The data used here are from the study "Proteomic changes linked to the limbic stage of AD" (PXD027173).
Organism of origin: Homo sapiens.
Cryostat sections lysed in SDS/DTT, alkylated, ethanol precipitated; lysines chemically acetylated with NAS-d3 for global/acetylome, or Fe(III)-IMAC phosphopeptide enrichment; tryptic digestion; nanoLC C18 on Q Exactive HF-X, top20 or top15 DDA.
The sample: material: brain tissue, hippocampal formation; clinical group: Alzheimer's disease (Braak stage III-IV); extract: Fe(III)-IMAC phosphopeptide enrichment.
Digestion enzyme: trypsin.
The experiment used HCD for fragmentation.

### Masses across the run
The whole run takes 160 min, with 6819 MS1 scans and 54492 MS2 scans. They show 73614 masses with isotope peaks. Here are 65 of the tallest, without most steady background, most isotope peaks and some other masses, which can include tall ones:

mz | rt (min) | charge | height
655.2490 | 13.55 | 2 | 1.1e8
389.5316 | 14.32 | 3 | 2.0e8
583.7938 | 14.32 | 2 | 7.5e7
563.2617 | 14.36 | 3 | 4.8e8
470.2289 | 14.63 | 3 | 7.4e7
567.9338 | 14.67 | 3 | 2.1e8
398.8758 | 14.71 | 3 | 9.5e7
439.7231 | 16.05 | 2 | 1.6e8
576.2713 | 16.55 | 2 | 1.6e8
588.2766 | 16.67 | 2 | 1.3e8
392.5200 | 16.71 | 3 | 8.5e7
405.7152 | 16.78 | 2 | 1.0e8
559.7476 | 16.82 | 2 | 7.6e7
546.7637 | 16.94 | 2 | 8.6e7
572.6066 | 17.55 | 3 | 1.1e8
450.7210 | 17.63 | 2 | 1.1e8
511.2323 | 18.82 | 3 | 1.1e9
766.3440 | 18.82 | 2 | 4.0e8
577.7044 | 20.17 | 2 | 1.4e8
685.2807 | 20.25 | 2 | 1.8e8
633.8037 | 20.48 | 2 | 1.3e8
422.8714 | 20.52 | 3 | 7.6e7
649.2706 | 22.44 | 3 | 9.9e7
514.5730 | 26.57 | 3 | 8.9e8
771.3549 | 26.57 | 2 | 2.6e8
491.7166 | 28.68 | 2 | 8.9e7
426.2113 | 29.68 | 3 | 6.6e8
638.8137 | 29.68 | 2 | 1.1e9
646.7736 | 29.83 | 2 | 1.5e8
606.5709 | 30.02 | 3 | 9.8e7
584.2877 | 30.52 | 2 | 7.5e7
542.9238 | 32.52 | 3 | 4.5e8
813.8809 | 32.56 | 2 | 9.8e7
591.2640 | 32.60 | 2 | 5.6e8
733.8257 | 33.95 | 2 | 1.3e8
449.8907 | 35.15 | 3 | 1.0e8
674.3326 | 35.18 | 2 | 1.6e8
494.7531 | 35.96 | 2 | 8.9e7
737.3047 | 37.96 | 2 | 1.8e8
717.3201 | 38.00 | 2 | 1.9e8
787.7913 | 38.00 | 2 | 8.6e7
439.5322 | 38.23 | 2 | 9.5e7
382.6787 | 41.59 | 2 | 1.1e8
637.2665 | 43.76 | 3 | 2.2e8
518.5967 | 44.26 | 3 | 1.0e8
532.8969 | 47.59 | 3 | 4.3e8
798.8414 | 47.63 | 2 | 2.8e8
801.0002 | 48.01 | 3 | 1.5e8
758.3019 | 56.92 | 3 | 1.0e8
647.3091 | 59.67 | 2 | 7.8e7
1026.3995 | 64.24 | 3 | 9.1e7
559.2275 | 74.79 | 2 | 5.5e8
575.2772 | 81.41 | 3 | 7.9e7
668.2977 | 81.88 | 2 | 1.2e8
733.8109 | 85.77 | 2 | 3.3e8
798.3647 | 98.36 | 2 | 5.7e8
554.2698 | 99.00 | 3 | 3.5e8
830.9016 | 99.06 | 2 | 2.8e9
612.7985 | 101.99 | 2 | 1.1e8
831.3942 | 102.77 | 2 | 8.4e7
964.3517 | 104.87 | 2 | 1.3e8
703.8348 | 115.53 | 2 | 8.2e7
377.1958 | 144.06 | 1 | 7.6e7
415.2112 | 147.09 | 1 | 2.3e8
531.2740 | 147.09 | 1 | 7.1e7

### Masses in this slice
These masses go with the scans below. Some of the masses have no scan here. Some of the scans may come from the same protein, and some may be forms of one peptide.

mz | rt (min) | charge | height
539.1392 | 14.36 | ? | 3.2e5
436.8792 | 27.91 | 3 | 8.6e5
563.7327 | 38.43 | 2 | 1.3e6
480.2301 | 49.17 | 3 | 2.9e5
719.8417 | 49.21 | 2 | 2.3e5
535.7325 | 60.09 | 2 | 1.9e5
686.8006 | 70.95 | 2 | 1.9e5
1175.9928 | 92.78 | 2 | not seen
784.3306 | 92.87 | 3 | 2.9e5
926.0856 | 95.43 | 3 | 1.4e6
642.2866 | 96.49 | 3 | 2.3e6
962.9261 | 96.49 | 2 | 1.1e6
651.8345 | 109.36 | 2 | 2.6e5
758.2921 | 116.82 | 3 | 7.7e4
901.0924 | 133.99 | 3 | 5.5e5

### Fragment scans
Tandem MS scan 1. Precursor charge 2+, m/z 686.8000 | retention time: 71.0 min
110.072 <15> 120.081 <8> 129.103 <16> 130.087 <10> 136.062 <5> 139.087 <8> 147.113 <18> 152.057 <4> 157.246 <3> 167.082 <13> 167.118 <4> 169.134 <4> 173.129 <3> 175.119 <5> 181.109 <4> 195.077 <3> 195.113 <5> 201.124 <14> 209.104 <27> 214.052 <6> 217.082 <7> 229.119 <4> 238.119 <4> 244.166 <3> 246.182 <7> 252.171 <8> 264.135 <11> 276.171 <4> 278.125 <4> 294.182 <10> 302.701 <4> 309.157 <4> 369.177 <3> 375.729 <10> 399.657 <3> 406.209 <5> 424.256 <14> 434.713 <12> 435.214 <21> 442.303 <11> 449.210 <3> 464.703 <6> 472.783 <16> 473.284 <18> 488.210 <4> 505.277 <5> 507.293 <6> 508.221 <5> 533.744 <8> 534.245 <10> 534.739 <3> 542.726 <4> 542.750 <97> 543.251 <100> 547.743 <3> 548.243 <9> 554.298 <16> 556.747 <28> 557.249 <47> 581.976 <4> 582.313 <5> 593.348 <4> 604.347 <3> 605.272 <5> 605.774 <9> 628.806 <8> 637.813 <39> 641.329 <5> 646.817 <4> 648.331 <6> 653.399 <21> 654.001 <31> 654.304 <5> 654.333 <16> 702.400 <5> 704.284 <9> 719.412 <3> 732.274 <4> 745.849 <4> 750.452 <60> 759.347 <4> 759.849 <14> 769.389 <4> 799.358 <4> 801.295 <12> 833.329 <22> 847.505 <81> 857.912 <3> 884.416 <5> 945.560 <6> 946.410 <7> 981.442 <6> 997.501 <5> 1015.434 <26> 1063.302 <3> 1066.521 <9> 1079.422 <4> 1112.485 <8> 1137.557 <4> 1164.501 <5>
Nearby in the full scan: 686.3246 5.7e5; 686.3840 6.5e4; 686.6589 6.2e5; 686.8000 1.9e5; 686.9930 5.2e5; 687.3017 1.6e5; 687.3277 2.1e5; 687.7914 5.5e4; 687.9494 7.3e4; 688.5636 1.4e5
Top candidate: HAS[+79.9663]LDGASPYFK
Confidence in the match: almost certain, 99%
From: Voltage-dependent calcium channel beta subunit-associated regulatory protein (CBARP, Q8N350)
Interpreted peaks: 147.113 [y1], 294.182 [y2], 554.298 [y4], 641.329 [y5], 769.389 [y7], 884.416 [y8], 997.501 [y9], 1164.501 [y10], 209.104 [b2], 732.274 [b7], 1079.422 [b10], 129.103 [y1-18], 130.087 [y1-17], 276.171 [y2-18], 1066.521 [y10-98], 1137.557 [y11-98], 278.125 [b3-98], 801.295 [b8-18], 981.442 [b10-98], 181.109 [a2], 637.813 [precursor-98^2], 110.072 [H immonium], 120.081 [F immonium]

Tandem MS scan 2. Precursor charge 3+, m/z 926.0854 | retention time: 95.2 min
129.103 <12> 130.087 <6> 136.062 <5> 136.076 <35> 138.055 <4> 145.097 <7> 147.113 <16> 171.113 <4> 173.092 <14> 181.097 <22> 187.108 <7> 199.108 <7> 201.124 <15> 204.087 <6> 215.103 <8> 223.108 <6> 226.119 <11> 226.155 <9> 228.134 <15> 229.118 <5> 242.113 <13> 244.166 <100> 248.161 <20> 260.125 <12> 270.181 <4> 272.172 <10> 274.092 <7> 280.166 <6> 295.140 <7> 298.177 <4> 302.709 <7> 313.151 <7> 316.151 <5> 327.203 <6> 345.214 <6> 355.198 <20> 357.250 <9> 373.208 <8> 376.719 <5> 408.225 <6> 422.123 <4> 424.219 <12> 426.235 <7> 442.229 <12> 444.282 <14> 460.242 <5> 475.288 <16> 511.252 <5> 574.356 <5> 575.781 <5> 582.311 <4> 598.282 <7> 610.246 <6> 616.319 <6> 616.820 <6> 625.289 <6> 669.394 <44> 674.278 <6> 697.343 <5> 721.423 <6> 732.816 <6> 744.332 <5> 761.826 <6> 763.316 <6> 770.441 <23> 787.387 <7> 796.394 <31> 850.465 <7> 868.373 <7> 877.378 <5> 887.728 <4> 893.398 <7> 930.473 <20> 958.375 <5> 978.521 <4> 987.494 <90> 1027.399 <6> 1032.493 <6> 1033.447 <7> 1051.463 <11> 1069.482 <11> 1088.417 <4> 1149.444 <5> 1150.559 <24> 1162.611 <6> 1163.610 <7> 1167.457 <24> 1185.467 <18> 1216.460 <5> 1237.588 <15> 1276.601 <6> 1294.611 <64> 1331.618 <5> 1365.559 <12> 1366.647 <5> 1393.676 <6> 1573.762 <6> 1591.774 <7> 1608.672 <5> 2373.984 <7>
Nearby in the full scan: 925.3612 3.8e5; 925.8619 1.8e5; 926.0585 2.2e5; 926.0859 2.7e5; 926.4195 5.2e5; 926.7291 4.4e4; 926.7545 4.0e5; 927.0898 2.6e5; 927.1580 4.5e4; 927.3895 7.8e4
Top candidate: TASISSS[+79.9663]PSEGTPTVGSYGC[+57.0215]TPQSLPK
Confidence in the match: more likely than not, 75%
Alternative assignments: TASISSSPS[+79.9663]EGTPTVGSYGC[+57.0215]TPQSLPK (less likely, 10%); TASISS[+79.9663]SPSEGTPTVGSYGC[+57.0215]TPQSLPK (less likely, 10%)
These differ only in where the modification sits.
From: La-related protein 1 (LARP1, Q6PKG0)
Interpreted peaks, taking the likeliest candidate: 147.113 [y1], 244.166 [y2], 357.250 [y3], 444.282 [y4], 669.394 [y6], 770.441 [y7], 930.473 [y8], 987.494 [y9], 1150.559 [y10], 575.781 [y10^2], 1237.588 [y11], 1294.611 [y12], 1393.676 [y13], 697.343 [y13^2], 1591.774 [y15], 796.394 [y15^2], 173.092 [b2], 260.125 [b3], 373.208 [b4], 460.242 [b5], 1027.399 [b10], 1185.467 [b12], 129.103 [y1-18], 130.087 [y1-17], 226.155 [y2-18], 376.719 [y7-18^2], 1276.601 [y12-18], 1573.762 [y15-18], 787.387 [y15-18^2], 242.113 [b3-18], 355.198 [b4-18], 442.229 [b5-18], 1167.457 [b12-18], 1365.559 [b14-18], 1608.672 [b17-18], 145.097 [a2], 345.214 [a4], 171.113 [int(TP-28)], 181.097 [int(TP-18)], 199.108 [int(TP)], 201.124 [int(SI)], 226.119 [int(PQ)], 280.166 [int(PTV-18)], 295.140 [int(PQS-18)], 298.177 [int(PTV)], 313.151 [int(PQS)], 426.235 [int(PQSL)], 136.076 [Y immonium]

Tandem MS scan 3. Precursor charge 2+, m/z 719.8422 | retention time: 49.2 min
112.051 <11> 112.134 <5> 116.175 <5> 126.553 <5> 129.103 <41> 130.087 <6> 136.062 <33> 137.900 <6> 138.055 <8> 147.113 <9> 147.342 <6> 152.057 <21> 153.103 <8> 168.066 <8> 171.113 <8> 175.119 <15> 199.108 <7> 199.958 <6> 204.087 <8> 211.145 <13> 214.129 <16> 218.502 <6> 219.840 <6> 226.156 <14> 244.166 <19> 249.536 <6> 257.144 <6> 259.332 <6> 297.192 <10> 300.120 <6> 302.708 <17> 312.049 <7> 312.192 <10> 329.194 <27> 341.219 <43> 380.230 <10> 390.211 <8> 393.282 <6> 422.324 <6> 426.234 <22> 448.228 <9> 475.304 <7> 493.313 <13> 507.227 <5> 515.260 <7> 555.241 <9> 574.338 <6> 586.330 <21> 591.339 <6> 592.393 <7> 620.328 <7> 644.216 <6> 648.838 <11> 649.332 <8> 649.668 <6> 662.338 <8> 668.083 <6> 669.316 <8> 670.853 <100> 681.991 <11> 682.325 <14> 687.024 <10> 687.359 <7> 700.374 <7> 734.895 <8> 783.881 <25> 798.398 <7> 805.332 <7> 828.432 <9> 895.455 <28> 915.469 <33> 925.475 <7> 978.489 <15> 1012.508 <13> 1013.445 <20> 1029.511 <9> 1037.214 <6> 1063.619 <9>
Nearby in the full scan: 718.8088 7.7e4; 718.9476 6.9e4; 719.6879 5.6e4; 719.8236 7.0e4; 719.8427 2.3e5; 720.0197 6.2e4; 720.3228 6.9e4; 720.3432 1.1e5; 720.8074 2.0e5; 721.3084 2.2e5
Top candidate: TPLNPEKYS[+79.9663]PGR
Confidence in the match: highly likely, 95%
From: Isoform 8 of Dystonin (DST, Q03001-13)
Interpreted peaks: 175.119 [y1], 329.194 [y3], 1013.445 [y8], 507.227 [y8^2], 669.316 [y11^2], 199.108 [b2], 312.192 [b3], 426.234 [b4], 214.129 [y2-18], 915.469 [y8-98], 1029.511 [y9-98], 515.260 [y9-98^2], 555.241 [y9-18^2], 620.328 [y11-98^2], 925.475 [b8-18], 1012.508 [b9-98], 171.113 [a2], 670.853 [precursor-98^2]

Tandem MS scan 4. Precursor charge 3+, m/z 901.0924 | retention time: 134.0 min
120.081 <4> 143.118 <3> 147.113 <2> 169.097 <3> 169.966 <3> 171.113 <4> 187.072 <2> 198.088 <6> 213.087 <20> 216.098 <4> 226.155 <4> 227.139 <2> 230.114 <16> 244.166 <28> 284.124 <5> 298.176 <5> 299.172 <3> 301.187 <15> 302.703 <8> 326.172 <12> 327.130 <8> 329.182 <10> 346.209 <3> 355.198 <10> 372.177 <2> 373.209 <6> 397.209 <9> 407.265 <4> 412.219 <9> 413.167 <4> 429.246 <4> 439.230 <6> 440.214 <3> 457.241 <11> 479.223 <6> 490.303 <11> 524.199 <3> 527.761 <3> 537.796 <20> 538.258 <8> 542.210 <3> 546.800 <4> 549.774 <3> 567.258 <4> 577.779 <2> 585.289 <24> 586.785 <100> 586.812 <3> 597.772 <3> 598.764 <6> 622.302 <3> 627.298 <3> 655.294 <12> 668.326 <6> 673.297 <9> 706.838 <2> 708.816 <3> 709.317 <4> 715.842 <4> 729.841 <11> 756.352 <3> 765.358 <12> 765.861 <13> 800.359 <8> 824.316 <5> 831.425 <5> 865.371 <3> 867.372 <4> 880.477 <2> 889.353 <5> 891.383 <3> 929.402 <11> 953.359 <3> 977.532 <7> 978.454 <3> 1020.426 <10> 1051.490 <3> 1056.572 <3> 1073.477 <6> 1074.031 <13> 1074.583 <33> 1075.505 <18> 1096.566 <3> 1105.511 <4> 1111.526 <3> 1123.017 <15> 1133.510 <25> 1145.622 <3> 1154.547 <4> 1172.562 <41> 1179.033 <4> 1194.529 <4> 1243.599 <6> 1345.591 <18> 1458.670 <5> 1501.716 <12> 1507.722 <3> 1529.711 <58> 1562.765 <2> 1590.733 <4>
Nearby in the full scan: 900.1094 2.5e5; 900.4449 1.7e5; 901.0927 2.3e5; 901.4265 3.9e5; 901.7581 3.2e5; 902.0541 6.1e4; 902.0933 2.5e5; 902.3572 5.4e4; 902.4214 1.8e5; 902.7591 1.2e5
Top candidate: unidentified

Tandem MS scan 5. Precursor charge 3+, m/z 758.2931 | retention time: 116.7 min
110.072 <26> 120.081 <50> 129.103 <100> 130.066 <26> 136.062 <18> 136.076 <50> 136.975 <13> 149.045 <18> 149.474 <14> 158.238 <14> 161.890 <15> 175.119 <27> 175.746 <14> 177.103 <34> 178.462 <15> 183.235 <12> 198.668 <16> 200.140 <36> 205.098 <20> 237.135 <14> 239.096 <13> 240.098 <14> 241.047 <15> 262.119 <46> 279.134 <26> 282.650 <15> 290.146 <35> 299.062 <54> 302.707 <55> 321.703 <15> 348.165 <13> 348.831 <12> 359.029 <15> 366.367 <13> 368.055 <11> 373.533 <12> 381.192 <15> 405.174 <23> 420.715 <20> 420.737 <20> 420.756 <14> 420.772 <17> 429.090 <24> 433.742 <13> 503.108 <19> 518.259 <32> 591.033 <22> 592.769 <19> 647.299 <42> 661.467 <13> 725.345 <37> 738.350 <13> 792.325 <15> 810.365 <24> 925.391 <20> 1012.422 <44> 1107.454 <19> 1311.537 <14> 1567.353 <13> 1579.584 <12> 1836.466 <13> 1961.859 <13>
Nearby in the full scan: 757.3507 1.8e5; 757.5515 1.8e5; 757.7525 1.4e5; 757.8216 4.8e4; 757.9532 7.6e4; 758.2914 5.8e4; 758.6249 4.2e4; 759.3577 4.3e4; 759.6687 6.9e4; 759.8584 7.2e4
Top candidate: NTFT[+79.9663]AWSDEESDYEIDDR
Confidence in the match: less likely, 30%
Alternative assignments: NTFTAWS[+79.9663]DEESDYEIDDR (less likely, 30%); NT[+79.9663]FTAWSDEESDYEIDDR (less likely, 30%)
These differ only in where the modification sits.
From: La-related protein 1 (LARP1, Q6PKG0)
Interpreted peaks, taking the likeliest candidate: 175.119 [y1], 290.146 [y2], 405.174 [y3], 518.259 [y4], 647.299 [y5], 810.365 [y6], 925.391 [y7], 1012.422 [y8], 120.081 [F immonium], 136.076 [Y immonium]

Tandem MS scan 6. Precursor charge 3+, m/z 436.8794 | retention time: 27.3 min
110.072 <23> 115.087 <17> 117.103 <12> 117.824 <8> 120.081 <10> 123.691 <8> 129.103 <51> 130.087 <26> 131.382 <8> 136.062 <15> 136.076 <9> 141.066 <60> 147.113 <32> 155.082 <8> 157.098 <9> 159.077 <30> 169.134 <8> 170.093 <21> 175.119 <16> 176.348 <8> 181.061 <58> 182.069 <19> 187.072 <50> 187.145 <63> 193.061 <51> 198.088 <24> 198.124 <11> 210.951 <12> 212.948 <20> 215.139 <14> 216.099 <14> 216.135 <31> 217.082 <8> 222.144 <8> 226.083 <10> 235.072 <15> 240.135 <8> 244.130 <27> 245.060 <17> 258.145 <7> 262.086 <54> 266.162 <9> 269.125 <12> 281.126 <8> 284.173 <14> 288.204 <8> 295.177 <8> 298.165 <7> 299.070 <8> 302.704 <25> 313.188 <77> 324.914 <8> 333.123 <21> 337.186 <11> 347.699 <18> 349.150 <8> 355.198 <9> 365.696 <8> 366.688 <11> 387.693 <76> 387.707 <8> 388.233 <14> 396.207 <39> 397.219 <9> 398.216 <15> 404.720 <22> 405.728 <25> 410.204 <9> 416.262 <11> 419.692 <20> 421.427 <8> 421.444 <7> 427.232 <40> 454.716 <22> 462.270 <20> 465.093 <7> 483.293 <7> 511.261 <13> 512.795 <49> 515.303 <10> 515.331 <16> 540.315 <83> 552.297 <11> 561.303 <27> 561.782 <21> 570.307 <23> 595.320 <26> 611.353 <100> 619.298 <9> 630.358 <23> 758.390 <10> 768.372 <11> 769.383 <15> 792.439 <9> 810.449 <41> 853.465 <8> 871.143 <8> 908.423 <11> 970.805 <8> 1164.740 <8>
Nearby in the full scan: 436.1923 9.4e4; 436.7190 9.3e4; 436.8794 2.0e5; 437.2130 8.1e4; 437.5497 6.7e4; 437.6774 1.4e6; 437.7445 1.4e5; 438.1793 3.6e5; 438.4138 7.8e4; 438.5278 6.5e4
Top candidate: ADTISKS[+79.9663]ELHK
Confidence in the match: highly likely, 95%
From: Septin-8 (SEPTIN8, Q92599)
Interpreted peaks: 147.113 [y1], 284.173 [y2], 908.423 [y7], 454.716 [y7^2], 511.261 [y8^2], 561.782 [y9^2], 619.298 [y10^2], 187.072 [b2], 129.103 [y1-18], 130.087 [y1-17], 266.162 [y2-18], 595.320 [y5-98], 298.165 [y5-98^2], 810.449 [y7-98], 405.728 [y7-98^2], 462.270 [y8-98^2], 512.795 [y9-98^2], 570.307 [y10-98^2], 159.077 [a2], 110.072 [H immonium]

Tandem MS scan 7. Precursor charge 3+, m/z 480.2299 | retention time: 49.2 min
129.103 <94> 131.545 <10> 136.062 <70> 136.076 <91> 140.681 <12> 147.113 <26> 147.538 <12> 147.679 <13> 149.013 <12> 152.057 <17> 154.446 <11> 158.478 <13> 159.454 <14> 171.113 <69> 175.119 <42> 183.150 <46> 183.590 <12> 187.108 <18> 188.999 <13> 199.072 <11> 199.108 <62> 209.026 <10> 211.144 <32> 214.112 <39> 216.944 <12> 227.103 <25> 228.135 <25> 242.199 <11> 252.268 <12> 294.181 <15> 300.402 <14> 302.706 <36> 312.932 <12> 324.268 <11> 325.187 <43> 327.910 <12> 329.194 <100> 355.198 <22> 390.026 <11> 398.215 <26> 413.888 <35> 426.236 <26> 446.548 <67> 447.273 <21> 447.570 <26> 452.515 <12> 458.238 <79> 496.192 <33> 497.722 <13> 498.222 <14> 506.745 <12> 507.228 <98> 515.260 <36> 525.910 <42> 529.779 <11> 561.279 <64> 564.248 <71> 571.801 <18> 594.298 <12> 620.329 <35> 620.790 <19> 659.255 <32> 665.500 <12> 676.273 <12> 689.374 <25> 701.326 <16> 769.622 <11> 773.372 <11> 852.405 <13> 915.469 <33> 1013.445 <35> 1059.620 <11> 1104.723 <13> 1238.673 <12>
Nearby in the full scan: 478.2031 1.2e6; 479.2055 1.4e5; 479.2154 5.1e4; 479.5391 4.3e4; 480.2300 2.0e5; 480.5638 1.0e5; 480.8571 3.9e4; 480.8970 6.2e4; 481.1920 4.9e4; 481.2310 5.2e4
Same neutral mass as scan 3, in a different charge state and at about the same time. Shared peaks include that scan's b2, b4, y1, y3, y8 and y8^2.
Top candidate: TPLNPEKYS[+79.9663]PGR
Confidence in the match: almost certain, 99%
From: Isoform 8 of Dystonin (DST, Q03001-13)
Interpreted peaks: 175.119 [y1], 329.194 [y3], 496.192 [y4], 659.255 [y5], 1013.445 [y8], 507.228 [y8^2], 564.248 [y9^2], 620.790 [y10^2], 446.548 [y11^3], 199.108 [b2], 426.236 [b4], 398.215 [y4-98], 561.279 [y5-98], 689.374 [y6-98], 915.469 [y8-98], 458.238 [y8-98^2], 498.222 [y8-18^2], 515.260 [y9-98^2], 571.801 [y10-98^2], 620.329 [y11-98^2], 294.181 [b3-18], 171.113 [a2], 447.570 [precursor-98^3], 183.150 [int(PL-28)], 211.144 [int(PL)], 227.103 [int(PE)], 228.135 [int(LN)], 325.187 [int(PLN)], 355.198 [int(PEK)], 136.076 [Y immonium]

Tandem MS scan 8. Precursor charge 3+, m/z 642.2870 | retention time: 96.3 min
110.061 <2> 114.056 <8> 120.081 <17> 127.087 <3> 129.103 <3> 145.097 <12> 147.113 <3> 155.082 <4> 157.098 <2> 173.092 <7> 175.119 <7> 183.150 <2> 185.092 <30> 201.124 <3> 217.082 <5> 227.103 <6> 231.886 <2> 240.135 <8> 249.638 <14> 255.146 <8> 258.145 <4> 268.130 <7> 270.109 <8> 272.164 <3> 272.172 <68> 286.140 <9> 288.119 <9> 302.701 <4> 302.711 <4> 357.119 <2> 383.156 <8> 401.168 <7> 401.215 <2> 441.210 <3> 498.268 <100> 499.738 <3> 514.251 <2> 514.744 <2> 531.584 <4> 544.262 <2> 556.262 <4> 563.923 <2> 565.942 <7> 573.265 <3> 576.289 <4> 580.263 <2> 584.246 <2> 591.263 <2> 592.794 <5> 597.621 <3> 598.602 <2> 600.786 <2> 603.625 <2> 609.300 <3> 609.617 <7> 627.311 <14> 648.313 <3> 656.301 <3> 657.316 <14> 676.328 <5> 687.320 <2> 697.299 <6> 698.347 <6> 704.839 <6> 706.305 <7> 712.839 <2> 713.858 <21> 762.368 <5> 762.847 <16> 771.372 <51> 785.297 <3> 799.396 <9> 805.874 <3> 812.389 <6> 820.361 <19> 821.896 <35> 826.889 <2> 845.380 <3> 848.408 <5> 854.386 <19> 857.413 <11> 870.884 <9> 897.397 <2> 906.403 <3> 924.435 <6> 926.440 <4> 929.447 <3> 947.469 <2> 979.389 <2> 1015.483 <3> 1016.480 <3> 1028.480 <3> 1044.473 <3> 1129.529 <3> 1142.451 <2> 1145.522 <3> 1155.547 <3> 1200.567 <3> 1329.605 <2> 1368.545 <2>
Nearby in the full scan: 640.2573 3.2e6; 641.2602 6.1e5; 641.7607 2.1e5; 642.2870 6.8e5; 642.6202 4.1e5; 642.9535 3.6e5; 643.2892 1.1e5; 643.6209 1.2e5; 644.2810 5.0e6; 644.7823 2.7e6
Top candidate: [+42.0106]-AATDLERFS[+79.9663]NAEPEPR
Confidence in the match: almost certain, 99%
From: Septin-8 (SEPTIN8, Q92599)
Interpreted peaks: 175.119 [y1], 272.172 [y2], 401.215 [y3], 498.268 [y4], 249.638 [y4^2], 627.311 [y5], 698.347 [y6], 812.389 [y7], 979.389 [y8], 706.305 [y11^2], 762.847 [y12^2], 820.361 [y13^2], 870.884 [y14^2], 906.403 [y15^2], 114.056 [b1], 185.092 [b2], 286.140 [b3], 401.168 [b4], 514.251 [b5], 799.396 [b7], 255.146 [y2-17], 609.300 [y5-18], 441.210 [y8-98^2], 1028.480 [y9-98], 514.744 [y9-98^2], 592.794 [y10-98^2], 657.316 [y11-98^2], 697.299 [y11-18^2], 713.858 [y12-98^2], 771.372 [y13-98^2], 821.896 [y14-98^2], 857.413 [y15-98^2], 897.397 [y15-18^2], 268.130 [b3-18], 383.156 [b4-18], 1015.483 [b9-98], 1129.529 [b10-98], 1200.567 [b11-98], 600.786 [b11-98^2], 1329.605 [b12-98], 826.889 [b15-98^2], 157.098 [a2], 258.145 [a3], 145.097 [int(AT-28)], 155.082 [int(AT-18)], 173.092 [int(AT)], 217.082 [int(TD)], 227.103 [int(EP)], 270.109 [int(ATD-18)], 288.119 [int(ATD)], 120.081 [F immonium], 1016.480 [b9-98 M+1]

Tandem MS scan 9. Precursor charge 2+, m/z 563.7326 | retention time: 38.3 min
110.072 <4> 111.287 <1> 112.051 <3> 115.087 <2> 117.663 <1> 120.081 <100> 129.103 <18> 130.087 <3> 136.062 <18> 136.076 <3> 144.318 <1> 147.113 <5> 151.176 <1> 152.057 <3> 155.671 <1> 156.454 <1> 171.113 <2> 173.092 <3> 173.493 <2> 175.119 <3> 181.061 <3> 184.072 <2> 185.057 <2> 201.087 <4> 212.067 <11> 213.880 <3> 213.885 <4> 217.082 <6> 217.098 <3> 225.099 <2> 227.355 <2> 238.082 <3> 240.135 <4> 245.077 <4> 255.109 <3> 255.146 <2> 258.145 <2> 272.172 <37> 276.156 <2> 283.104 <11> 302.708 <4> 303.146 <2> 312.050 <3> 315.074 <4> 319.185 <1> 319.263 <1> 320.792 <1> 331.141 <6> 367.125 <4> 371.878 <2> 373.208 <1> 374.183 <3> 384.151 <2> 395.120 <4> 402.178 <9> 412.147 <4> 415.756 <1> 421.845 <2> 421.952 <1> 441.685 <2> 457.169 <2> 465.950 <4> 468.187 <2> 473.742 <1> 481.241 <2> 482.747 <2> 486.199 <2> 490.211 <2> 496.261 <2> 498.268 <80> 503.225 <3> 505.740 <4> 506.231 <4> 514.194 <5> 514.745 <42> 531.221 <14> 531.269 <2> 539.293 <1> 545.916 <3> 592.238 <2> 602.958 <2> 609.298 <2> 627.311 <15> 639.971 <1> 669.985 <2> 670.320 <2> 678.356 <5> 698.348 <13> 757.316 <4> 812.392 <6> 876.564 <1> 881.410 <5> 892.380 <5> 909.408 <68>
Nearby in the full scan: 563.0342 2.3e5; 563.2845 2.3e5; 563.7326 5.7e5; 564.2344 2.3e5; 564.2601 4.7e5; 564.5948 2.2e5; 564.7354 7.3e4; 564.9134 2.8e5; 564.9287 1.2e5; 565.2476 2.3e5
Against scan 8, this peptide measures about 798.39 Da lighter. Shared peaks include scan 8's y1, y2, y4, y5, y6 and y7.
Top candidate: FS[+79.9663]NAEPEPR
Confidence in the match: almost certain, 99%
From: Septin-8 (SEPTIN8, Q92599)
Interpreted peaks: 175.119 [y1], 272.172 [y2], 498.268 [y4], 627.311 [y5], 698.348 [y6], 812.392 [y7], 315.074 [b2], 255.146 [y2-17], 481.241 [y4-17], 609.298 [y5-18], 881.410 [y8-98], 217.098 [b2-98], 331.141 [b3-98], 402.178 [b4-98], 531.221 [b5-98], 757.316 [b7-98], 514.745 [precursor-98^2], 173.092 [int(AE-28)], 201.087 [int(AE)], 120.081 [F immonium]

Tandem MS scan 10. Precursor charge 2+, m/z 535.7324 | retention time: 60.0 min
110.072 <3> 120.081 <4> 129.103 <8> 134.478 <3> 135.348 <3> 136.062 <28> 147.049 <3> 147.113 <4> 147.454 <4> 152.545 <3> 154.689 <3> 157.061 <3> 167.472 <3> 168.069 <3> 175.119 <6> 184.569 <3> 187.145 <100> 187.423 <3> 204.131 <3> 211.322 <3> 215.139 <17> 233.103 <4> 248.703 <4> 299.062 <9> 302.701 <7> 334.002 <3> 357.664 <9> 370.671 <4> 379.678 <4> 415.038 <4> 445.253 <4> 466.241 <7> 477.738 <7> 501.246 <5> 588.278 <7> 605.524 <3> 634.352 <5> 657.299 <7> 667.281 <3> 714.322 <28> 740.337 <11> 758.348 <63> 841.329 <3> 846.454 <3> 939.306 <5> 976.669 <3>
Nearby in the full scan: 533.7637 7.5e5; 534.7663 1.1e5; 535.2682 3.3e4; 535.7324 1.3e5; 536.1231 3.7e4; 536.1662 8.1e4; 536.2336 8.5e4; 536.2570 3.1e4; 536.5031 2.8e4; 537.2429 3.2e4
Top candidate: TITS[+79.9663]SYYR
Confidence in the match: highly likely, 85%
Alternative assignments: TIT[+79.9663]SSYYR (less likely, 15%)
These differ only in where the modification sits.
From: Ras-related protein Rab-1A (RAB1A, P62820) (or a close relative)
Interpreted peaks, taking the likeliest candidate: 175.119 [y1], 501.246 [y3], 588.278 [y4], 215.139 [b2], 657.299 [y5-98], 758.348 [y6-98], 379.678 [y6-98^2], 187.145 [a2]

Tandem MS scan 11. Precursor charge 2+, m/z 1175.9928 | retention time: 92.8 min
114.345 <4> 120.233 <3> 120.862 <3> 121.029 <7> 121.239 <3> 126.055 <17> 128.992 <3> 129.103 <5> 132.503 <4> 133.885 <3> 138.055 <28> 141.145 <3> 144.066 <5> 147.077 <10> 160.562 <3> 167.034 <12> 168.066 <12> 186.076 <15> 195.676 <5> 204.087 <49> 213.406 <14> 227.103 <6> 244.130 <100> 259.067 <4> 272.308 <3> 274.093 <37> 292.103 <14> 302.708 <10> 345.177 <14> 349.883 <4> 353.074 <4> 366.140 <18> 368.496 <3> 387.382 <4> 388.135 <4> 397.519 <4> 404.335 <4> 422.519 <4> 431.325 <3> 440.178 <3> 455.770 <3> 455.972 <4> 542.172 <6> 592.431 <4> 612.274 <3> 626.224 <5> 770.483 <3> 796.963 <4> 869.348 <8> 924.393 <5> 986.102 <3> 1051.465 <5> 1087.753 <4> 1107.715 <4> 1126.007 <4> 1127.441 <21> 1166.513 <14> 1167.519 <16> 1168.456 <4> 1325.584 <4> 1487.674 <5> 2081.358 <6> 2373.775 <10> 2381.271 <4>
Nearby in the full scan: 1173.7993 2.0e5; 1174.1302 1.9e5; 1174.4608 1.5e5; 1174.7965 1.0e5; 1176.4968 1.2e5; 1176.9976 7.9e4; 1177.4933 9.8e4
Top candidate: TASISSSPSEGT[+79.9663]PTVGSYGC[+57.0215]TPQ
Confidence in the match: less likely, 35%
Alternative assignments: TASISSS[+79.9663]PSEGTPTVGSYGC[+57.0215]TPQ (less likely, 10%); TASISSSPS[+79.9663]EGTPTVGSYGC[+57.0215]TPQ (less likely, 5%)
These differ only in where the modification sits.
From: La-related protein 1 (LARP1, Q6PKG0), if the peptide is right
Interpreted peaks, taking the likeliest candidate: 147.077 [y1], 244.130 [y2], 345.177 [y3], 869.348 [y8], 1166.513 [y11], 227.103 [y2-17], 1167.519 [y11 M+1]

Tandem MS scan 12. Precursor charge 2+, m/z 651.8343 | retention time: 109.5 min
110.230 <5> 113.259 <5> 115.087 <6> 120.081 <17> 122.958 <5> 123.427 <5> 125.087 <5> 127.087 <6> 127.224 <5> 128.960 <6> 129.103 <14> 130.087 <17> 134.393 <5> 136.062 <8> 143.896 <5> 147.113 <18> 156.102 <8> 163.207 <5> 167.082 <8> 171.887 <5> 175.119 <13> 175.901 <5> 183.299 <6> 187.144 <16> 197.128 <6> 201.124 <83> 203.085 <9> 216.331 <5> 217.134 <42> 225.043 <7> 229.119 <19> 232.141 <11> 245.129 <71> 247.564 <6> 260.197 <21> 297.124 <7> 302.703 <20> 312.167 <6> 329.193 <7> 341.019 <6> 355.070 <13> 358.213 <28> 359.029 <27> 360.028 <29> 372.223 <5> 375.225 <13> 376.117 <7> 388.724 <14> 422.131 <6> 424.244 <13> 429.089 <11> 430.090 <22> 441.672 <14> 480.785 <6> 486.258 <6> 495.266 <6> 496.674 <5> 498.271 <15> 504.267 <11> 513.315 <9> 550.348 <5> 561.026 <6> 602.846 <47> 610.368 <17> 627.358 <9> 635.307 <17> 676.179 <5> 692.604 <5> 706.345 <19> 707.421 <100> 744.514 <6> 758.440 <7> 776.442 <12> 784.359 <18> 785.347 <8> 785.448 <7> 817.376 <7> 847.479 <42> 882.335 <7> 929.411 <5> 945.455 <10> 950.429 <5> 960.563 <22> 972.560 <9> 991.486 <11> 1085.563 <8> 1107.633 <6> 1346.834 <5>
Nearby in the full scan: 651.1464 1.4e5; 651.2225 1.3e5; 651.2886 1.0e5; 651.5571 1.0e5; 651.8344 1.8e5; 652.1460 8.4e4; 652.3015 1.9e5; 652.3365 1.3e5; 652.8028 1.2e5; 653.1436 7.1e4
Top candidate: PFLAS[+79.9663]PPPALGR
Confidence in the match: almost certain, 99%
From: Voltage-dependent calcium channel beta subunit-associated regulatory protein (CBARP, Q8N350)
Interpreted peaks: 175.119 [y1], 232.141 [y2], 513.315 [y5], 610.368 [y6], 707.421 [y7], 945.455 [y9], 245.129 [b2], 358.213 [b3], 776.442 [y8-98], 388.724 [y8-98^2], 847.479 [y9-98], 424.244 [y9-98^2], 960.563 [y10-98], 480.785 [y10-98^2], 1107.633 [y11-98], 498.271 [b5-98], 217.134 [a2], 602.846 [precursor-98^2], 120.081 [F immonium]

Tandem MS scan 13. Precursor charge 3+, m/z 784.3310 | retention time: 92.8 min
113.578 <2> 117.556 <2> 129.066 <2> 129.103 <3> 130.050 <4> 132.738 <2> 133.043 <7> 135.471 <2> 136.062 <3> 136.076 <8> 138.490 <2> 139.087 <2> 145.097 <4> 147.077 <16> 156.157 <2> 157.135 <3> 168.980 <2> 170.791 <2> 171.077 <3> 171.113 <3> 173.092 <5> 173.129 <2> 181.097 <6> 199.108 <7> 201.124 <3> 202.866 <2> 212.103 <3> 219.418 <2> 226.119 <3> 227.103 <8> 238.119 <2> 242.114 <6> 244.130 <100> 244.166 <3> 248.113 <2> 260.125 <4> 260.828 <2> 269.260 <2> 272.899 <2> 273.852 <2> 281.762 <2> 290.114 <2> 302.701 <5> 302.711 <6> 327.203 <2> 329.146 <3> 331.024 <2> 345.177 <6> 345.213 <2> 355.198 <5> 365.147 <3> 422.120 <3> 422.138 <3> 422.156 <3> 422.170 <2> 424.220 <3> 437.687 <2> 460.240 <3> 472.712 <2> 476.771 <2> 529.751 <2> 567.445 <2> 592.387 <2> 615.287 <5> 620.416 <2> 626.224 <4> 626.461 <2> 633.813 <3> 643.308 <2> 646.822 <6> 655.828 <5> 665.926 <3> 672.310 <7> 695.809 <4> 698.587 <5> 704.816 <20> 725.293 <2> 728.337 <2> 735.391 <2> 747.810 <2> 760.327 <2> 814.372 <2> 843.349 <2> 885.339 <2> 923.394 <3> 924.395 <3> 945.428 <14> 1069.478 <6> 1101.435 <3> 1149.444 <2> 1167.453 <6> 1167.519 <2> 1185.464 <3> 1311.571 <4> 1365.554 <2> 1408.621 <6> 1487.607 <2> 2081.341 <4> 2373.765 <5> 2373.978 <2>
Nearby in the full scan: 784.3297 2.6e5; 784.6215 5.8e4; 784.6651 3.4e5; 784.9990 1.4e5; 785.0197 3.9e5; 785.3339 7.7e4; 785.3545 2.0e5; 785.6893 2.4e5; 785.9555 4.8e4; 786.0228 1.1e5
Top candidate: TASISSS[+79.9663]PSEGTPTVGSYGC[+57.0215]TPQ
Confidence in the match: about even, 45%
Alternative assignments: TASISSSPSEGT[+79.9663]PTVGSYGC[+57.0215]TPQ (less likely, 20%); TASISSSPS[+79.9663]EGTPTVGSYGC[+57.0215]TPQ (less likely, 15%); TASISS[+79.9663]SPSEGTPTVGSYGC[+57.0215]TPQ (less likely, 10%)
These differ only in where the modification sits.
From: La-related protein 1 (LARP1, Q6PKG0)
Interpreted peaks, taking the likeliest candidate: 147.077 [y1], 244.130 [y2], 345.177 [y3], 725.293 [y6], 173.092 [b2], 260.125 [b3], 460.240 [b5], 1185.464 [b12], 129.066 [y1-18], 130.050 [y1-17], 226.119 [y2-18], 227.103 [y2-17], 242.114 [b3-18], 355.198 [b4-18], 1167.453 [b12-18], 1365.554 [b14-18], 145.097 [a2], 171.113 [int(TP-28)], 173.129 [int(SI-28)], 181.097 [int(TP-18)], 199.108 [int(TP)], 201.124 [int(SI)], 365.147 [int(GSYG)], 133.043 [C(cam) immonium], 136.076 [Y immonium]

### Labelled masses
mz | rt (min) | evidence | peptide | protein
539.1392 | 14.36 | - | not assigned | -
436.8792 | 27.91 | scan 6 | ADTISKS[+79.9663]ELHK | SEPTIN8
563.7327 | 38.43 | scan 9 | FS[+79.9663]NAEPEPR | SEPTIN8
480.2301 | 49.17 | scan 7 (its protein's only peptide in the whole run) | TPLNPEKYS[+79.9663]PGR | DST (rests on one peptide)
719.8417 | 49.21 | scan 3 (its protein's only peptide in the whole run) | TPLNPEKYS[+79.9663]PGR | DST (rests on one peptide)
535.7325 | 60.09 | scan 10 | TITS[+79.9663]SYYR (site uncertain) | RAB1A (or a close relative)
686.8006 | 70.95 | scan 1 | HAS[+79.9663]LDGASPYFK | CBARP
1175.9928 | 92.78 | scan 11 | TASISSSPSEGT[+79.9663]PTVGSYGC[+57.0215]TPQ (only a guess) | LARP1, if the peptide is right
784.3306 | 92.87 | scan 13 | TASISSS[+79.9663]PSEGTPTVGSYGC[+57.0215]TPQ (site uncertain) | LARP1
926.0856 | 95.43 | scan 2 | TASISSS[+79.9663]PSEGTPTVGSYGC[+57.0215]TPQSLPK (site uncertain) | LARP1
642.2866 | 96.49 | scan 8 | [+42.0106]-AATDLERFS[+79.9663]NAEPEPR | SEPTIN8
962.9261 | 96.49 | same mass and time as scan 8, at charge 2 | [+42.0106]-AATDLERFS[+79.9663]NAEPEPR | SEPTIN8
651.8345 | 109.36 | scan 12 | PFLAS[+79.9663]PPPALGR | CBARP
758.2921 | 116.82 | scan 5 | NTFT[+79.9663]AWSDEESDYEIDDR (site uncertain) | LARP1
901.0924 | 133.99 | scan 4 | not assigned | -

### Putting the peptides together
- Scans 1 and 12: 2 peptides of Voltage-dependent calcium channel beta subunit-associated regulatory protein (CBARP, Q8N350). These scans cover residues 297-308 and 374-385 of its 705 residues.
- Scans 2, 5 and 13: 3 peptides of La-related protein 1 (LARP1, Q6PKG0). These scans cover residues 621-638 and 845-871 of its 1096 residues. Scan 11 may belong here too.
- Scans 6, 8 and 9: 3 peptides of Septin-8 (SEPTIN8, Q92599). These scans cover residues 2-17 and 188-198 of its 483 residues.